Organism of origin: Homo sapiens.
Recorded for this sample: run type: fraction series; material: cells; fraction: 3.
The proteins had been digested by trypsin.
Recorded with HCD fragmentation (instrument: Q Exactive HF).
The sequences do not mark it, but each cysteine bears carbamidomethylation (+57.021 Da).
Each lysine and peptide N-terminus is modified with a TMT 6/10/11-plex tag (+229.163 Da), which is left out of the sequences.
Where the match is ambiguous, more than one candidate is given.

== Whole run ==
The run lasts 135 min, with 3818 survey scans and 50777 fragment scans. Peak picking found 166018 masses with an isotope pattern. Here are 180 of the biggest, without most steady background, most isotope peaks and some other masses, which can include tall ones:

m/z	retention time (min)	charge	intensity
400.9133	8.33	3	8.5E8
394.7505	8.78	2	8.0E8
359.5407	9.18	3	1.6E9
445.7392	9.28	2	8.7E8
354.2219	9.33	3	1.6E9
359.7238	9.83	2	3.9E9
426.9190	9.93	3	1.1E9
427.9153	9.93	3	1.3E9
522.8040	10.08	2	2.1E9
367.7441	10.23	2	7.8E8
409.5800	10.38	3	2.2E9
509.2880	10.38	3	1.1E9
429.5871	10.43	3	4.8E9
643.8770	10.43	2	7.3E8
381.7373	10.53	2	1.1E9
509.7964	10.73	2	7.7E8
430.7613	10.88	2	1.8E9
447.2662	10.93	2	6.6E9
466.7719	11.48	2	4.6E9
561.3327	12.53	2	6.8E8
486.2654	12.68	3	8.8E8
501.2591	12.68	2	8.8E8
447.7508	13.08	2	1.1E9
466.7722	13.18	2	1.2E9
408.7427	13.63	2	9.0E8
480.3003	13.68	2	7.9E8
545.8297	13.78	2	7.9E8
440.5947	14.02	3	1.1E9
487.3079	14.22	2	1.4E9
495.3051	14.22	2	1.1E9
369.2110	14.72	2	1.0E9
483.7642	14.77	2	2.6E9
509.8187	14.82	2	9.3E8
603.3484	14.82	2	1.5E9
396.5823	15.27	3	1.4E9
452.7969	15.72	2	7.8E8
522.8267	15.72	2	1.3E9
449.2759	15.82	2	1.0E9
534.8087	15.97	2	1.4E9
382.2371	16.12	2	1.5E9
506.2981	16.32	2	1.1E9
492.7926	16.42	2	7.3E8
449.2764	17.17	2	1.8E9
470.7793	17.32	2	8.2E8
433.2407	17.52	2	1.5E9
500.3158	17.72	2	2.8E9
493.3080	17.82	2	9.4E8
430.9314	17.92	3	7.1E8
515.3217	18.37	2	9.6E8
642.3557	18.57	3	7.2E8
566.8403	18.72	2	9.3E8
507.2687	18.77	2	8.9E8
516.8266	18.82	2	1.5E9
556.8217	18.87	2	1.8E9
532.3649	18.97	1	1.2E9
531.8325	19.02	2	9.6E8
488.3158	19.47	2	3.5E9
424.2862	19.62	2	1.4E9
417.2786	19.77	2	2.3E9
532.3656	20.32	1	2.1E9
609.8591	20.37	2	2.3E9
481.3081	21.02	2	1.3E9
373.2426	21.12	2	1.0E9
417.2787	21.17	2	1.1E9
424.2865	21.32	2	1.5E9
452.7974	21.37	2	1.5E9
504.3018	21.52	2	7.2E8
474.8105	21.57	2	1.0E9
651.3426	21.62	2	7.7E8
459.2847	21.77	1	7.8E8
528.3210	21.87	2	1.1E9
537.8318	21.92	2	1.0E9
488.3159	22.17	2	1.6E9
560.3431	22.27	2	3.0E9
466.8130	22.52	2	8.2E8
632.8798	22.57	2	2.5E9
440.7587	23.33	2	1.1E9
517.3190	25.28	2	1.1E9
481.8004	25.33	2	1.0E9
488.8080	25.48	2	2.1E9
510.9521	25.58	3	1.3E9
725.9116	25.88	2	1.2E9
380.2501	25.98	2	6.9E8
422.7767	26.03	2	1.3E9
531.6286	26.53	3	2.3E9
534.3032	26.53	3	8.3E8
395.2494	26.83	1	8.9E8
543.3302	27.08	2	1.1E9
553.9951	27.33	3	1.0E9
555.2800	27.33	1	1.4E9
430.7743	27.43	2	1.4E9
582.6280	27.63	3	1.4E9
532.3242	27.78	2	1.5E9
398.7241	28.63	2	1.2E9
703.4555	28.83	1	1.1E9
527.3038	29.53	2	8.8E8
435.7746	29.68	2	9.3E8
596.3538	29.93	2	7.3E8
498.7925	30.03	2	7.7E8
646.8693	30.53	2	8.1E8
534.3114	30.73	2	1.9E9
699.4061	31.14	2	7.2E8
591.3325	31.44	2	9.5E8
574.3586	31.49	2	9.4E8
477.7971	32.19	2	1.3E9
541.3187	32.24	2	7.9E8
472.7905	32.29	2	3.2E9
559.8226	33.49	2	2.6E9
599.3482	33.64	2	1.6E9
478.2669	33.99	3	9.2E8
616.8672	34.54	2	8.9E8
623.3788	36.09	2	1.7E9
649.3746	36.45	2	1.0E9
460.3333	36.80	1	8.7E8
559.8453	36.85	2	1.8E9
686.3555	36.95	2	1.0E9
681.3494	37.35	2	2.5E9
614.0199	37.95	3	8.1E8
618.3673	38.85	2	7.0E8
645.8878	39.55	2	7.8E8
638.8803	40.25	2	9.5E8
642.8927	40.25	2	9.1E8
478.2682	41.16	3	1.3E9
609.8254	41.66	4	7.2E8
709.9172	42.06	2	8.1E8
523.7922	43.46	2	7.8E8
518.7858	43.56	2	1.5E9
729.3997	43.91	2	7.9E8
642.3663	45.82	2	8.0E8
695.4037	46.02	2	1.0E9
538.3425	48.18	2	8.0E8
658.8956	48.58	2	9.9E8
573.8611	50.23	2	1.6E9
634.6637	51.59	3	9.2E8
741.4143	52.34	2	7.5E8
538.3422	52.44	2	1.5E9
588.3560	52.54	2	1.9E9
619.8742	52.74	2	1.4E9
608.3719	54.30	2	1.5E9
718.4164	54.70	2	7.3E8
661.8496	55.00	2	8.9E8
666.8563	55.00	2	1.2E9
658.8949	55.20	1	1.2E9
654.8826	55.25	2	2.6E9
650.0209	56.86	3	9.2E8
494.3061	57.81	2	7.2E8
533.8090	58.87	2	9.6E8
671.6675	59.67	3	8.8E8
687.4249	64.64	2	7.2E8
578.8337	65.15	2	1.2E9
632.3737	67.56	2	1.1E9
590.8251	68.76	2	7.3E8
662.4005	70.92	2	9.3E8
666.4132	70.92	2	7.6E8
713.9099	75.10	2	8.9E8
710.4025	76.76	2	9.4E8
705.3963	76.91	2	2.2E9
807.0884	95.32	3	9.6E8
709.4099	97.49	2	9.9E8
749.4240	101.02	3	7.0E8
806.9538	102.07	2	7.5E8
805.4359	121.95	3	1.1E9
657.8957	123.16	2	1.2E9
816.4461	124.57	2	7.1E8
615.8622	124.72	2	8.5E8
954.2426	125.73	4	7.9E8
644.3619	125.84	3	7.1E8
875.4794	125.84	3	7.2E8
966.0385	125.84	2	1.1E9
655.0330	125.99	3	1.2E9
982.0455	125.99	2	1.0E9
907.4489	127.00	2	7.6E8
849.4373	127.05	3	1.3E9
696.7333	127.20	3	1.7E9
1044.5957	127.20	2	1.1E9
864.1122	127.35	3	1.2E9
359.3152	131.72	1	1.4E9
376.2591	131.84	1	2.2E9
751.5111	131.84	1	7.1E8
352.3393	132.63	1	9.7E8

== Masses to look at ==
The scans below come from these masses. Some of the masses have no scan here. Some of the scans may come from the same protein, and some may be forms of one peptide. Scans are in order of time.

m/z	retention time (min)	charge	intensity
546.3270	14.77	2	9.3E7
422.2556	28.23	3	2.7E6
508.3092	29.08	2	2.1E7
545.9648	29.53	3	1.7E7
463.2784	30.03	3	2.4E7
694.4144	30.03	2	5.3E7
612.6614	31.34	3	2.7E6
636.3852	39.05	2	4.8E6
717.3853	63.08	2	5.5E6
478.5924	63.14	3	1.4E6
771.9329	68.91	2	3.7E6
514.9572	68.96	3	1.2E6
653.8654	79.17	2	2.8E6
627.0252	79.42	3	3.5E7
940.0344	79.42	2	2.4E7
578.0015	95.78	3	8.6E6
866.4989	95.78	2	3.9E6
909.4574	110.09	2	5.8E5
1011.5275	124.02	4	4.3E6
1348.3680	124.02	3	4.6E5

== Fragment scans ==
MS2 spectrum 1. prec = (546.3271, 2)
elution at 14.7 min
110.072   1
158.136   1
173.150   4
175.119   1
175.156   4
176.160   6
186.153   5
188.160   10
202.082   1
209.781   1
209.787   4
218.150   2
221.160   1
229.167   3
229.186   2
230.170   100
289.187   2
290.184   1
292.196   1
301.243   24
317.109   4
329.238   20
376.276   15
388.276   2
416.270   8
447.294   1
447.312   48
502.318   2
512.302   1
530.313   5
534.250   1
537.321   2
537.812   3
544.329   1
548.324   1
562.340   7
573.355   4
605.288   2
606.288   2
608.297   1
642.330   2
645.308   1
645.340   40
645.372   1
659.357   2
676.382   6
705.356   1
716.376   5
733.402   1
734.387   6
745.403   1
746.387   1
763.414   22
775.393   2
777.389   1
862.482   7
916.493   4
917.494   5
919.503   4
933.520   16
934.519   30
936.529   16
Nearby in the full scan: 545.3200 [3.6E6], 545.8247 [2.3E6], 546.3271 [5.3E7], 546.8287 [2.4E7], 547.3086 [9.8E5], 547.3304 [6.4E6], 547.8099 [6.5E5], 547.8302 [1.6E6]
Possible sequences:
1) VSGGGEK, probability 0.80
2) other, probability 0.20
From: Unconventional myosin-If (MYO1F, O00160), if the peptide is right
Fragment matches: 202.082 is int(SGG) | 230.170 is whole tag | 301.243 is a(1) | 329.238 is b(1) | 376.276 is y(1) | 388.276 is a(2) | 416.270 is b(2) | 502.318 is a(4) | 512.302 is b(4)-H2O | 530.313 is b(4) | 537.321 is p-H2O^2+ | 537.812 is p-NH3^2+ | 544.329 is y(3)-H2O | 562.340 is y(3) | 659.357 is y(5)-NH3 | 676.382 is y(5) | 716.376 is b(6) | 745.403 is y(6)-H2O | 746.387 is y(6)-NH3 | 763.414 is y(6)

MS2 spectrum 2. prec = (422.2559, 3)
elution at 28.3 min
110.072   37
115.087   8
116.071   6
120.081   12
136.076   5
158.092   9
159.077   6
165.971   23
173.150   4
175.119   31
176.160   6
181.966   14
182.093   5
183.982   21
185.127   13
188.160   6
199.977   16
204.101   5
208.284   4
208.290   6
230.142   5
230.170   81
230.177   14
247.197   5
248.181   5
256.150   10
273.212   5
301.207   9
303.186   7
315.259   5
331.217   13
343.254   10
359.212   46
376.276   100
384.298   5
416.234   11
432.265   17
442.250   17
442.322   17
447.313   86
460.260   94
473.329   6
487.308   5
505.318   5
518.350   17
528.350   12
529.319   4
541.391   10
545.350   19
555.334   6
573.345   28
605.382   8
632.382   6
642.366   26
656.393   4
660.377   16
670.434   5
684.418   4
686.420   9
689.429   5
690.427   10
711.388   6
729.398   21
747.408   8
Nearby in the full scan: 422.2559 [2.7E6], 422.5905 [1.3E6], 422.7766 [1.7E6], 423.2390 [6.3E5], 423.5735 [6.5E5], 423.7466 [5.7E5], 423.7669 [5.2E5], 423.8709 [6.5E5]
Possible sequences:
1) ETLSSAAK, probability 0.99
From: Echinoderm microtubule-associated protein-like 4 (EML4, Q9HC35)
Fragment matches: 159.077 is int(SA) | 230.170 is whole tag | 331.217 is a(1) | 359.212 is b(1) | 376.276 is y(1) | 432.265 is a(2) | 442.250 is b(2)-H2O | 447.313 is y(2) | 460.260 is b(2) | 518.350 is y(3) | 545.350 is a(3) | 555.334 is b(3)-H2O | 573.345 is b(3) | 605.382 is y(4) | 632.382 is a(4) | 642.366 is b(4)-H2O | 660.377 is b(4) | 729.398 is b(5)-H2O | 747.408 is b(5)

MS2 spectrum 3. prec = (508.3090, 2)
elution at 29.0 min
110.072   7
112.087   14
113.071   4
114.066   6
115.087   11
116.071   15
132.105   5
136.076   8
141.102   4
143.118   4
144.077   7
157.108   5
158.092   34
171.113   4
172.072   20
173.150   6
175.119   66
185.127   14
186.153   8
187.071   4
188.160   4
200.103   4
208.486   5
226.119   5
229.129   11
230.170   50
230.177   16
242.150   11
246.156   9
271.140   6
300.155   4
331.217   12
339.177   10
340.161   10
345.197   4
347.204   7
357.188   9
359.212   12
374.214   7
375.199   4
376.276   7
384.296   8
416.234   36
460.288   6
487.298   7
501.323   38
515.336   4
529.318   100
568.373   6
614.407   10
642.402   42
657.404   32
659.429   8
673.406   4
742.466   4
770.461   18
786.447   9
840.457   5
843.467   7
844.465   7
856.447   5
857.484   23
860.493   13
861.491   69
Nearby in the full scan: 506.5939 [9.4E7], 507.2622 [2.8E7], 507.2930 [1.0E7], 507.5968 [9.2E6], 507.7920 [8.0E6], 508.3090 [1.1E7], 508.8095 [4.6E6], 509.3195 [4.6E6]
Possible sequences:
1) EGLIQAR, probability 0.99
From: N-acetylgalactosaminyltransferase 7 (GALNT7, Q86SF2)
Fragment matches: 112.087 is immonium R-NH3 | 143.118 is int(GL-CO) | 157.108 is y(1)-H2O | 158.092 is y(1)-NH3 | 171.113 is int(GL) | 175.119 is y(1) | 200.103 is int(QA) | 229.129 is y(2)-NH3 | 230.170 is whole tag | 242.150 is int(IQ) | 246.156 is y(2) | 331.217 is a(1) | 357.188 is y(3)-NH3 | 359.212 is b(1) | 374.214 is y(3) | 416.234 is b(2) | 487.298 is y(4) | 501.323 is a(3) | 529.318 is b(3) | 614.407 is a(4) | 642.402 is b(4) | 657.404 is y(6) | 742.466 is a(5) | 770.461 is b(5)

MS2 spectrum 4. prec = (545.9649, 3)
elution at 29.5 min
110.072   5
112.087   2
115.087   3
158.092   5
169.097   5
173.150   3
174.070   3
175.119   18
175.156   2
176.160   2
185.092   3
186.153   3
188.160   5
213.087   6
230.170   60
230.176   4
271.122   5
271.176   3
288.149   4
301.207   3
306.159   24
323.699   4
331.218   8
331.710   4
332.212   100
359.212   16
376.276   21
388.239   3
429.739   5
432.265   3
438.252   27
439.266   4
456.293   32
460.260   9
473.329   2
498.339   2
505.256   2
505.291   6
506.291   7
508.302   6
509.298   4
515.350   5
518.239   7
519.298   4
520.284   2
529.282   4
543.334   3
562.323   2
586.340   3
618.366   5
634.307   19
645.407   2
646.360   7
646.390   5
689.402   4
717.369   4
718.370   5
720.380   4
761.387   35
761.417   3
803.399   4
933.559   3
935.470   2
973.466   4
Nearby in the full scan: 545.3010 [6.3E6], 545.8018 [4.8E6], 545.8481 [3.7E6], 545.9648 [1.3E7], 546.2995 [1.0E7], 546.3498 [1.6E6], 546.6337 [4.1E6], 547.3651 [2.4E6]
Possible sequences:
1) ETSVDPDMRK, probability 0.99
From: Sepiapterin reductase (SPR, P35270)
Fragment matches: 112.087 is immonium R-NH3 | 185.092 is int(DP-CO) | 213.087 is int(DP) | 230.170 is whole tag | 288.149 is int(MR) | 323.699 is y(3)-NH3^2+ | 331.218 is a(1) | 332.212 is y(3)^2+ | 359.212 is b(1) | 376.276 is y(1) | 429.739 is y(5)-NH3^2+ | 432.265 is a(2) | 438.252 is y(5)^2+ | 460.260 is b(2) | 515.350 is y(2)-NH3 | 519.298 is a(3) | 529.282 is b(3)-H2O | 618.366 is a(4) | 645.407 is y(3)-H2O | 646.360 is b(4) | 646.390 is y(3)-NH3 | 761.387 is b(5) | 761.417 is y(4)-NH3 | 973.466 is b(7)

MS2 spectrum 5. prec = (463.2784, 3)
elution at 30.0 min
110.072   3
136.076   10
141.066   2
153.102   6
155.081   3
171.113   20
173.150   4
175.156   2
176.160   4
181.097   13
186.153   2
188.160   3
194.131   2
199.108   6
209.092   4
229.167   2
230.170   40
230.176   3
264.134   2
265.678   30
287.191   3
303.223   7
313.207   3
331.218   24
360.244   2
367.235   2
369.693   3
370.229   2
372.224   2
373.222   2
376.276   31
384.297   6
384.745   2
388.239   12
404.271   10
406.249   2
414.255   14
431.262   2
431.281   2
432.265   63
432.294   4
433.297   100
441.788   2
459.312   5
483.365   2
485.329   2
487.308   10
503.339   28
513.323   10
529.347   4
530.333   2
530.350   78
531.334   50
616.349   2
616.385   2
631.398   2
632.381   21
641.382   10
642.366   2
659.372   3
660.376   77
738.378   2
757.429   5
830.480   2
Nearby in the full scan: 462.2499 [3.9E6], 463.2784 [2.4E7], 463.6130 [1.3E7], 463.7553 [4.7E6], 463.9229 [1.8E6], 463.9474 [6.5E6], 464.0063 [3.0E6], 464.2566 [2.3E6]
Possible sequences:
1) TTVEPTPGK, probability 0.99
From: Echinoderm microtubule-associated protein-like 4 (EML4, Q9HC35)
Fragment matches: 155.081 is int(PG) | 171.113 is int(PT-CO) | 181.097 is int(PT-H2O) | 199.108 is int(PT) | 230.170 is whole tag | 265.678 is y(3)^2+ | 303.223 is a(1) | 331.218 is b(1) | 376.276 is y(1) | 404.271 is a(2) | 414.255 is b(2)-H2O | 432.265 is b(2) | 433.297 is y(2) | 503.339 is a(3) | 513.323 is b(3)-H2O | 530.350 is y(3) | 531.334 is b(3) | 631.398 is y(4) | 632.381 is a(4) | 642.366 is b(4)-H2O | 660.376 is b(4) | 757.429 is b(5)

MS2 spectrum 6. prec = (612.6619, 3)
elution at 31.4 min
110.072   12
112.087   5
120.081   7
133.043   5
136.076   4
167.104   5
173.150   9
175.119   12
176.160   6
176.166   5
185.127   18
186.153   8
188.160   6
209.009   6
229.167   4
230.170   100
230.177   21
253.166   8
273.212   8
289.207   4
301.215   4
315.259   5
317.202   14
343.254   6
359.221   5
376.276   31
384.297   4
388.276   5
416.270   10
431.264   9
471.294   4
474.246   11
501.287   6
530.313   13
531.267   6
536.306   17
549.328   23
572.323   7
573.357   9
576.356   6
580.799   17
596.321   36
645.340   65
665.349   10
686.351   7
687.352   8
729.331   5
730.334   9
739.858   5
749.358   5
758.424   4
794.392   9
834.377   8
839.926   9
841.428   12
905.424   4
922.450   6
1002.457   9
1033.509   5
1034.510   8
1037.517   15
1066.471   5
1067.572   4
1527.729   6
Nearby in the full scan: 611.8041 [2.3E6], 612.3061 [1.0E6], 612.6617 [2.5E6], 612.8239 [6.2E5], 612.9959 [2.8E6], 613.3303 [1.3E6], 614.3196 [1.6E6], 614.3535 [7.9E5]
Possible sequences:
1) SVNDLRQEECK, probability 0.99
From: N-acetylgalactosaminyltransferase 7 (GALNT7, Q86SF2)
Fragment matches: 112.087 is immonium R-NH3 | 133.043 is immonium C(cam) | 230.170 is whole tag | 289.207 is a(1) | 317.202 is b(1) | 376.276 is y(1) | 388.276 is a(2) | 416.270 is b(2) | 530.313 is b(3) | 531.267 is y(6)-NH3^2+ | 536.306 is y(2) | 596.321 is y(7)^2+ | 645.340 is b(4) | 665.349 is y(3) | 758.424 is b(5) | 794.392 is y(4) | 905.424 is y(5)-NH3 | 922.450 is y(5)

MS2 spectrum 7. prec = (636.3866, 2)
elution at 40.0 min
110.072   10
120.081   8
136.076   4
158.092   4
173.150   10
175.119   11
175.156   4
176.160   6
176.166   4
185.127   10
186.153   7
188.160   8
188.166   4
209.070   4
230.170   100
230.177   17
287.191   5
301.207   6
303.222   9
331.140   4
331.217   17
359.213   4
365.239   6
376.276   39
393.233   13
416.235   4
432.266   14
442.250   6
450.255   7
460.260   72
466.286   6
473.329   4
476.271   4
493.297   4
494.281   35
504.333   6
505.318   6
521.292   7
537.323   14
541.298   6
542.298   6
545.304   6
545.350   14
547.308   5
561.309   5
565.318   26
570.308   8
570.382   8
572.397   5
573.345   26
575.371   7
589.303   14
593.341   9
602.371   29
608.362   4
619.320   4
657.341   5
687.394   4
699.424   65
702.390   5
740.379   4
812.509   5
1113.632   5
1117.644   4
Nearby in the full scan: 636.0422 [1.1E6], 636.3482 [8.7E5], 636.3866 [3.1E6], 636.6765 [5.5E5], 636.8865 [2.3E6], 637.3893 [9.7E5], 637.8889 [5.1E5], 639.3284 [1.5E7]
Possible sequences:
1) TELPPEK, probability 0.99
From: Echinoderm microtubule-associated protein-like 4 (EML4, Q9HC35)
Fragment matches: 230.170 is whole tag | 303.222 is a(1) | 331.217 is b(1) | 376.276 is y(1) | 432.266 is a(2) | 442.250 is b(2)-H2O | 460.260 is b(2) | 505.318 is y(2) | 545.350 is a(3) | 573.345 is b(3) | 602.371 is y(3) | 699.424 is y(4) | 812.509 is y(5)

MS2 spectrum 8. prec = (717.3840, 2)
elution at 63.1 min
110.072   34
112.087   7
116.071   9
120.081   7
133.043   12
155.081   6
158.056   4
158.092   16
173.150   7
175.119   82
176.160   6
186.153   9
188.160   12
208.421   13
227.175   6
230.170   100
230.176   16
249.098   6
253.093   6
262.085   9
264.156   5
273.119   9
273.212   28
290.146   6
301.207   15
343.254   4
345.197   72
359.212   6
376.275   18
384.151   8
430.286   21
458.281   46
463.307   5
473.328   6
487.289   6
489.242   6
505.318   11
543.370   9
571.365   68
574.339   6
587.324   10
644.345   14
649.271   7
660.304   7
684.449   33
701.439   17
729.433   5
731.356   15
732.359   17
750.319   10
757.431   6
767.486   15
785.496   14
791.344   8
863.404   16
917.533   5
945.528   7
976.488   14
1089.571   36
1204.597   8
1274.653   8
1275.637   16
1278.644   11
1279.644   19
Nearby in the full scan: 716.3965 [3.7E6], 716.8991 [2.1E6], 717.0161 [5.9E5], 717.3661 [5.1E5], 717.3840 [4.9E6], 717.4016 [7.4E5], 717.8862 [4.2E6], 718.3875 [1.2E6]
Possible sequences:
1) DLLLTCAQDR, probability 0.99
From: Echinoderm microtubule-associated protein-like 4 (EML4, Q9HC35)
Fragment matches: 112.087 is immonium R-NH3 | 133.043 is immonium C(cam) | 158.092 is y(1)-NH3 | 175.119 is y(1) | 227.175 is int(LL) | 230.170 is whole tag | 262.085 is int(TC) | 273.119 is y(2)-NH3 | 290.146 is y(2) | 345.197 is b(1) | 430.286 is a(2) | 458.281 is b(2) | 489.242 is y(4) | 543.370 is a(3) | 571.365 is b(3) | 649.271 is y(5) | 684.449 is b(4) | 750.319 is y(6) | 767.486 is b(5)-H2O | 785.496 is b(5) | 863.404 is y(7) | 917.533 is a(6) | 945.528 is b(6) | 976.488 is y(8) | 1089.571 is y(9)

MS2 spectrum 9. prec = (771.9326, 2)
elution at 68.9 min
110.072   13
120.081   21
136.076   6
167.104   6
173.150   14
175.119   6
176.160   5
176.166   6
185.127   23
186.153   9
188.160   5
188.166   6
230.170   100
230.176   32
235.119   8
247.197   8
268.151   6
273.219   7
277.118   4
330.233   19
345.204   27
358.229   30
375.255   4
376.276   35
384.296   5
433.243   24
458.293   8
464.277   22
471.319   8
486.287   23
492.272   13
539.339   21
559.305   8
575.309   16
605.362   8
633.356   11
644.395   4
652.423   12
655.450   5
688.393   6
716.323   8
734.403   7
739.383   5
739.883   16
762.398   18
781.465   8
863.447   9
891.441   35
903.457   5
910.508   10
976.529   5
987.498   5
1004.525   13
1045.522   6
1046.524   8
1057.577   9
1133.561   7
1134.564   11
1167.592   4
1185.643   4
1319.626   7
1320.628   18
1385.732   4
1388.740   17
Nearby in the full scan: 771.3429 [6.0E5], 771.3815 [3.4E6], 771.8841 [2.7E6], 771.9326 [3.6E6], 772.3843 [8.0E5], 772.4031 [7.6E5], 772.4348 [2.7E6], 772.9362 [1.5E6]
Possible sequences:
1) QQFEELYK, probability 0.99
From: Nucleoporin NUP188 (NUP188, Q5SRE5)
Fragment matches: 120.081 is immonium F | 136.076 is immonium Y | 230.170 is whole tag | 330.233 is a(1) | 358.229 is b(1) | 376.276 is y(1) | 458.293 is a(2) | 486.287 is b(2) | 539.339 is y(2) | 605.362 is a(3) | 633.356 is b(3) | 652.423 is y(3) | 734.403 is a(4) | 762.398 is b(4) | 781.465 is y(4) | 863.447 is a(5) | 891.441 is b(5) | 910.508 is y(5) | 976.529 is a(6) | 987.498 is b(6)-NH3 | 1004.525 is b(6) | 1057.577 is y(6) | 1167.592 is b(7) | 1185.643 is y(7)

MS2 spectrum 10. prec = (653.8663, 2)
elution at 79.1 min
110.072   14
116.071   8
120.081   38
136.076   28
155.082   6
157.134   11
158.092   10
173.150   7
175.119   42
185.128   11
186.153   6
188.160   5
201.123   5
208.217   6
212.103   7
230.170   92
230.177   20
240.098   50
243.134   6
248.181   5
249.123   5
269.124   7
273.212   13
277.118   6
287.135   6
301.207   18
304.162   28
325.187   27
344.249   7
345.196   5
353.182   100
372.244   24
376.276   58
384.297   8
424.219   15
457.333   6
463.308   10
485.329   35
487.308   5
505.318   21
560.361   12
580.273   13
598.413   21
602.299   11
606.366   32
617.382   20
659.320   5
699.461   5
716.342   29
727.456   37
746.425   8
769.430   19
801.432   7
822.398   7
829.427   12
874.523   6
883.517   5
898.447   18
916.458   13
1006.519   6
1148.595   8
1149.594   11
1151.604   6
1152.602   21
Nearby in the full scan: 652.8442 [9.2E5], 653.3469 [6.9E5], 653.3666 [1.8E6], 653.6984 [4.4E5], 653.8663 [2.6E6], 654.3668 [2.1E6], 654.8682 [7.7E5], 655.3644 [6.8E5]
Possible sequences:
1) AALLEFEER, probability 0.99
From: RNA-binding protein 33 (RBM33, Q96EV2)
Fragment matches: 120.081 is immonium F | 158.092 is y(1)-NH3 | 175.119 is y(1) | 230.170 is whole tag | 273.212 is a(1) | 287.135 is y(2)-NH3 | 301.207 is b(1) | 304.162 is y(2) | 344.249 is a(2) | 372.244 is b(2) | 457.333 is a(3) | 485.329 is b(3) | 580.273 is y(4) | 598.413 is b(4) | 699.461 is a(5) | 727.456 is b(5) | 822.398 is y(6) | 874.523 is b(6) | 1006.519 is y(8)

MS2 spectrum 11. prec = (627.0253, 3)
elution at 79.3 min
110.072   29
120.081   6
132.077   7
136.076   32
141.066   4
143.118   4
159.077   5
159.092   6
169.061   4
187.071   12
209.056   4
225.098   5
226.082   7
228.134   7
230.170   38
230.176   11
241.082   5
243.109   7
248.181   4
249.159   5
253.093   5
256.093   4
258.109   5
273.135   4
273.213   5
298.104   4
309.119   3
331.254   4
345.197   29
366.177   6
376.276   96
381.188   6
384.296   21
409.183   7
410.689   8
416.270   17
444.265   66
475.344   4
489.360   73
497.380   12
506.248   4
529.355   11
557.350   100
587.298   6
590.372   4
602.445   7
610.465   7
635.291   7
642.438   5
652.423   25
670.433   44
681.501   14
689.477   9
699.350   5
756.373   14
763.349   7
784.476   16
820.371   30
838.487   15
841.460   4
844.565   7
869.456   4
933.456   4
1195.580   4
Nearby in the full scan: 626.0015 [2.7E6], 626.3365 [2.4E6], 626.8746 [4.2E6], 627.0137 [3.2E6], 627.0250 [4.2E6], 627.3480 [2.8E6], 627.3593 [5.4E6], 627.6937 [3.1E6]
Possible sequences:
1) DVIINQEGEYIK, probability 0.99
From: Echinoderm microtubule-associated protein-like 4 (EML4, Q9HC35)
Fragment matches: 136.076 is immonium Y | 159.077 is int(EG-CO) | 169.061 is int(EG-H2O) | 187.071 is int(EG) | 228.134 is int(IN) | 230.170 is whole tag | 243.109 is int(NQ) | 258.109 is int(QE) | 345.197 is b(1) | 376.276 is y(1) | 416.270 is a(2) | 444.265 is b(2) | 489.360 is y(2) | 529.355 is a(3) | 557.350 is b(3) | 642.438 is a(4) | 652.423 is y(3) | 670.433 is b(4) | 784.476 is b(5) | 838.487 is y(5)

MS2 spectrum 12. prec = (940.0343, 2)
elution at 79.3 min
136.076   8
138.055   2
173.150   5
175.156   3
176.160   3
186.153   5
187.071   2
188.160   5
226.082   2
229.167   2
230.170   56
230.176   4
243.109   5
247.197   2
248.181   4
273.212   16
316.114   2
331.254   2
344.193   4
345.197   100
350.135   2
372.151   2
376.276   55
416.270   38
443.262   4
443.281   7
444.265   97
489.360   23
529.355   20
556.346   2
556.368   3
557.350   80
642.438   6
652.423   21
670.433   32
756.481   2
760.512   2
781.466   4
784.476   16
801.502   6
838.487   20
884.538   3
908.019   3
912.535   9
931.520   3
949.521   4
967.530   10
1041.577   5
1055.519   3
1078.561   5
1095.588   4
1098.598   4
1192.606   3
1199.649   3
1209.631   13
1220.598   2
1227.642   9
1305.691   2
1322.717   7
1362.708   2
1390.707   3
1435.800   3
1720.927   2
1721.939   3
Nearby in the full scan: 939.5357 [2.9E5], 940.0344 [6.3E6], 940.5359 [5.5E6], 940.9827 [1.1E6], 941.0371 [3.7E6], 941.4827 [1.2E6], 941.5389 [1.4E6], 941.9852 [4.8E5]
Same neutral mass as scan 11, in a different charge state and at about the same time. Shared peaks include scan 11's b(2), b(3), b(4), b(5), y(1), y(2), y(3) and y(5).
Possible sequences:
1) DVIINQEGEYIK, probability 0.99
From: Echinoderm microtubule-associated protein-like 4 (EML4, Q9HC35)
Fragment matches: 136.076 is immonium Y | 187.071 is int(EG) | 230.170 is whole tag | 243.109 is int(NQ) | 316.114 is int(EGE) | 345.197 is b(1) | 350.135 is int(GEY) | 372.151 is int(NQE) | 376.276 is y(1) | 416.270 is a(2) | 444.265 is b(2) | 489.360 is y(2) | 529.355 is a(3) | 557.350 is b(3) | 642.438 is a(4) | 652.423 is y(3) | 670.433 is b(4) | 756.481 is a(5) | 781.466 is y(4) | 784.476 is b(5) | 838.487 is y(5) | 884.538 is a(6) | 912.535 is b(6) | 931.520 is p-NH3^2+ | 949.521 is y(6)-H2O | 967.530 is y(6) | 1041.577 is b(7) | 1078.561 is y(7)-NH3 | 1095.588 is y(7) | 1098.598 is b(8) | 1192.606 is y(8)-NH3 | 1199.649 is a(9) | 1209.631 is y(8) | 1227.642 is b(9) | 1305.691 is y(9)-NH3 | 1322.717 is y(9) | 1362.708 is a(10) | 1390.707 is b(10) | 1435.800 is y(10)

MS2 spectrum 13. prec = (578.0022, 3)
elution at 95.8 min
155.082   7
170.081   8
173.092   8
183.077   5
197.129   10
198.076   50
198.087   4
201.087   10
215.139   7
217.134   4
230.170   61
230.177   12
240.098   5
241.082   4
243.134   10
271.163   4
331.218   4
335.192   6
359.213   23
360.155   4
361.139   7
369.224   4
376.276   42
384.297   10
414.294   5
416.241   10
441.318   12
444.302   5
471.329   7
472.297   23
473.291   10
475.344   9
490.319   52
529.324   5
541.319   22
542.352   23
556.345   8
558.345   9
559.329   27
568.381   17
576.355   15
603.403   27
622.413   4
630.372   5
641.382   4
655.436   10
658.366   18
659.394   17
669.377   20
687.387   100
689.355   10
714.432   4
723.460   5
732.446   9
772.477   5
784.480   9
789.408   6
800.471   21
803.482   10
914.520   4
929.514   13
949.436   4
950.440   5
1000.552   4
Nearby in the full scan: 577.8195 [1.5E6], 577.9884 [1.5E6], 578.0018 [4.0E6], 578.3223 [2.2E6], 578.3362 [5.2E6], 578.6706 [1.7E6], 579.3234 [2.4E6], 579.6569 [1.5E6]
Possible sequences:
1) ELSQIEAELNK, probability 0.99
From: Nucleoporin NUP188 (NUP188, Q5SRE5)
Fragment matches: 173.092 is int(EA-CO) | 183.077 is int(EA-H2O) | 201.087 is int(EA) | 215.139 is int(IE-CO) | 230.170 is whole tag | 243.134 is int(IE) | 331.218 is a(1) | 359.213 is b(1) | 376.276 is y(1) | 444.302 is a(2) | 472.297 is b(2) | 473.291 is y(2)-NH3 | 490.319 is y(2) | 541.319 is b(3)-H2O | 559.329 is b(3) | 603.403 is y(3) | 659.394 is a(4) | 669.377 is b(4)-H2O | 687.387 is b(4) | 714.432 is y(4)-H2O | 732.446 is y(4) | 772.477 is a(5) | 800.471 is b(5) | 803.482 is y(5) | 914.520 is y(6)-H2O | 929.514 is b(6) | 1000.552 is b(7)

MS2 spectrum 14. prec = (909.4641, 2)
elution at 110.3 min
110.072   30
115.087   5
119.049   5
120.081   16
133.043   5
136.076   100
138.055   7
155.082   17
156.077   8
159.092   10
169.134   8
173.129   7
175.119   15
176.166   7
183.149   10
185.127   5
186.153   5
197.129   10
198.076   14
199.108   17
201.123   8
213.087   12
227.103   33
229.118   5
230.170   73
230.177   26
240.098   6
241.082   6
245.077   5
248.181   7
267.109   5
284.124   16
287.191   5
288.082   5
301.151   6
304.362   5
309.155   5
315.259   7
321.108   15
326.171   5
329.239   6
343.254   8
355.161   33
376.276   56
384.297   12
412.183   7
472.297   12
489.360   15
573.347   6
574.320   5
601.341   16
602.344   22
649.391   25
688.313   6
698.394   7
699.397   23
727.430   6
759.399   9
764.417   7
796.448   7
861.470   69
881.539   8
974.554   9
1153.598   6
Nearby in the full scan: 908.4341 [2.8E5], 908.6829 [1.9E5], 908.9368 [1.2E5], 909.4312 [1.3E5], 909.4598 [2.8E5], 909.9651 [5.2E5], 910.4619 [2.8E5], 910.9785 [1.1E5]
Possible sequences: none found

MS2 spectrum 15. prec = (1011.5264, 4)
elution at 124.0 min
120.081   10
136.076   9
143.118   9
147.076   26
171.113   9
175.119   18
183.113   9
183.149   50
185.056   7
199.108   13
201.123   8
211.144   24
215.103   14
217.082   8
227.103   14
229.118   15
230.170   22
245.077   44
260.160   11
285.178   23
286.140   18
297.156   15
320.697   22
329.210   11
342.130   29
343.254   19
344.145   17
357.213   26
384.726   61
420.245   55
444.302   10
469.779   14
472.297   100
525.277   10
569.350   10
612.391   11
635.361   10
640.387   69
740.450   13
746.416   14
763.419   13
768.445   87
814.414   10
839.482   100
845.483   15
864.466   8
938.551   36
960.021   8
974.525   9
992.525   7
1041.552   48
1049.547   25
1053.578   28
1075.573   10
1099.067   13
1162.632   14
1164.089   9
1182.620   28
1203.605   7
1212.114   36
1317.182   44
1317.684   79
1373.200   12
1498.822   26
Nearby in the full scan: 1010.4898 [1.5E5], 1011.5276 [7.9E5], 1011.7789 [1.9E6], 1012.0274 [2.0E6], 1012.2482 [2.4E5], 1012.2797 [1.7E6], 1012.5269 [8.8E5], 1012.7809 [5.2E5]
Possible sequences:
1) IEPAQAVDEVEPLPEDYYTRPVNLTEVTTLQQR, probability 0.99
From: Dynactin subunit 4 (DCTN4, Q9UJW0)
Fragment matches: 136.076 is immonium Y | 143.118 is int(AV-CO) | 171.113 is int(AV) | 175.119 is y(1) | 183.113 is int(VT-H2O) | 183.149 is int(PL-CO) | 199.108 is int(EP-CO) | 201.123 is int(VT) | 211.144 is int(PL) | 215.103 is int(VD) | 217.082 is int(DE-CO) | 227.103 is int(EP) | 229.118 is int(EV) | 230.170 is whole tag | 245.077 is int(DE) | 286.140 is int(AVD) | 297.156 is int(PAQ) | 342.130 is int(PED) | 343.254 is b(1) | 344.145 is int(VDE) | 444.302 is a(2) | 472.297 is b(2) | 569.350 is b(3) | 612.391 is a(4) | 640.387 is b(4) | 740.450 is a(5) | 746.416 is y(6) | 768.445 is b(5) | 839.482 is b(6) | 845.483 is y(7) | 938.551 is b(7) | 960.021 is y(16)^2+ | 974.525 is y(8) | 1041.552 is y(17)^2+ | 1053.578 is b(8) | 1075.573 is y(9) | 1099.067 is y(18)^2+ | 1182.620 is b(9) | 1203.605 is y(20)-NH3^2+ | 1212.114 is y(20)^2+ | 1317.182 is y(22)^2+ | 1317.684 is y(22)^2+ iso1 | 1373.200 is y(23)-NH3^2+ | 1498.822 is y(13)

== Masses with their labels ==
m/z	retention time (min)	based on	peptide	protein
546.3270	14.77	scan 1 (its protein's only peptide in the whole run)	VSGGGEK (uncertain)	MYO1F, if the peptide is right (rests on one peptide)
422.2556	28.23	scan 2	ETLSSAAK	EML4
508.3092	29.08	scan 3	EGLIQAR	GALNT7
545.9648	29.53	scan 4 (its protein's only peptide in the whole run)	ETSVDPDMRK	SPR (rests on one peptide)
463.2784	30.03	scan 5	TTVEPTPGK	EML4
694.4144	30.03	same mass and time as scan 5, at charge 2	TTVEPTPGK	EML4
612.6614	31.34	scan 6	SVNDLRQEECK	GALNT7
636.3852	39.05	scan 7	TELPPEK	EML4
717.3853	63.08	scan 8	DLLLTCAQDR	EML4
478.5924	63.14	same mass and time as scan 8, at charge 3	DLLLTCAQDR	EML4
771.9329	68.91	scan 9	QQFEELYK	NUP188
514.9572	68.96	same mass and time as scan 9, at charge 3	QQFEELYK	NUP188
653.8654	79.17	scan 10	AALLEFEER	RBM33
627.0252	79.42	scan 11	DVIINQEGEYIK	EML4
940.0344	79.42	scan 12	DVIINQEGEYIK	EML4
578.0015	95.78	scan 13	ELSQIEAELNK	NUP188
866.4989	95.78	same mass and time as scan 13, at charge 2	ELSQIEAELNK	NUP188
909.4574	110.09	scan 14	no label	-
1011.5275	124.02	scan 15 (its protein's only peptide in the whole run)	IEPAQAVDEVEPLPEDYYTRPVNLTEVTTLQQR	DCTN4 (rests on one peptide)
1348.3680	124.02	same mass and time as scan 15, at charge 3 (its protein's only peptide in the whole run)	IEPAQAVDEVEPLPEDYYTRPVNLTEVTTLQQR	DCTN4 (rests on one peptide)

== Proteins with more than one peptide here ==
- Scans 2, 5, 7, 8, 11 and 12: 5 peptides of Echinoderm microtubule-associated protein-like 4 (EML4, Q9HC35). These scans cover residues 105-112, 217-228, 252-258, 485-493 and 605-614 of its 981 residues.
- Scans 3 and 6: 2 peptides of N-acetylgalactosaminyltransferase 7 (GALNT7, Q86SF2). These scans cover residues 188-198 and 278-284 of its 657 residues.
- Scans 9 and 13: 2 peptides of Nucleoporin NUP188 (NUP188, Q5SRE5). These scans cover residues 28-38 and 175-182 of its 1749 residues.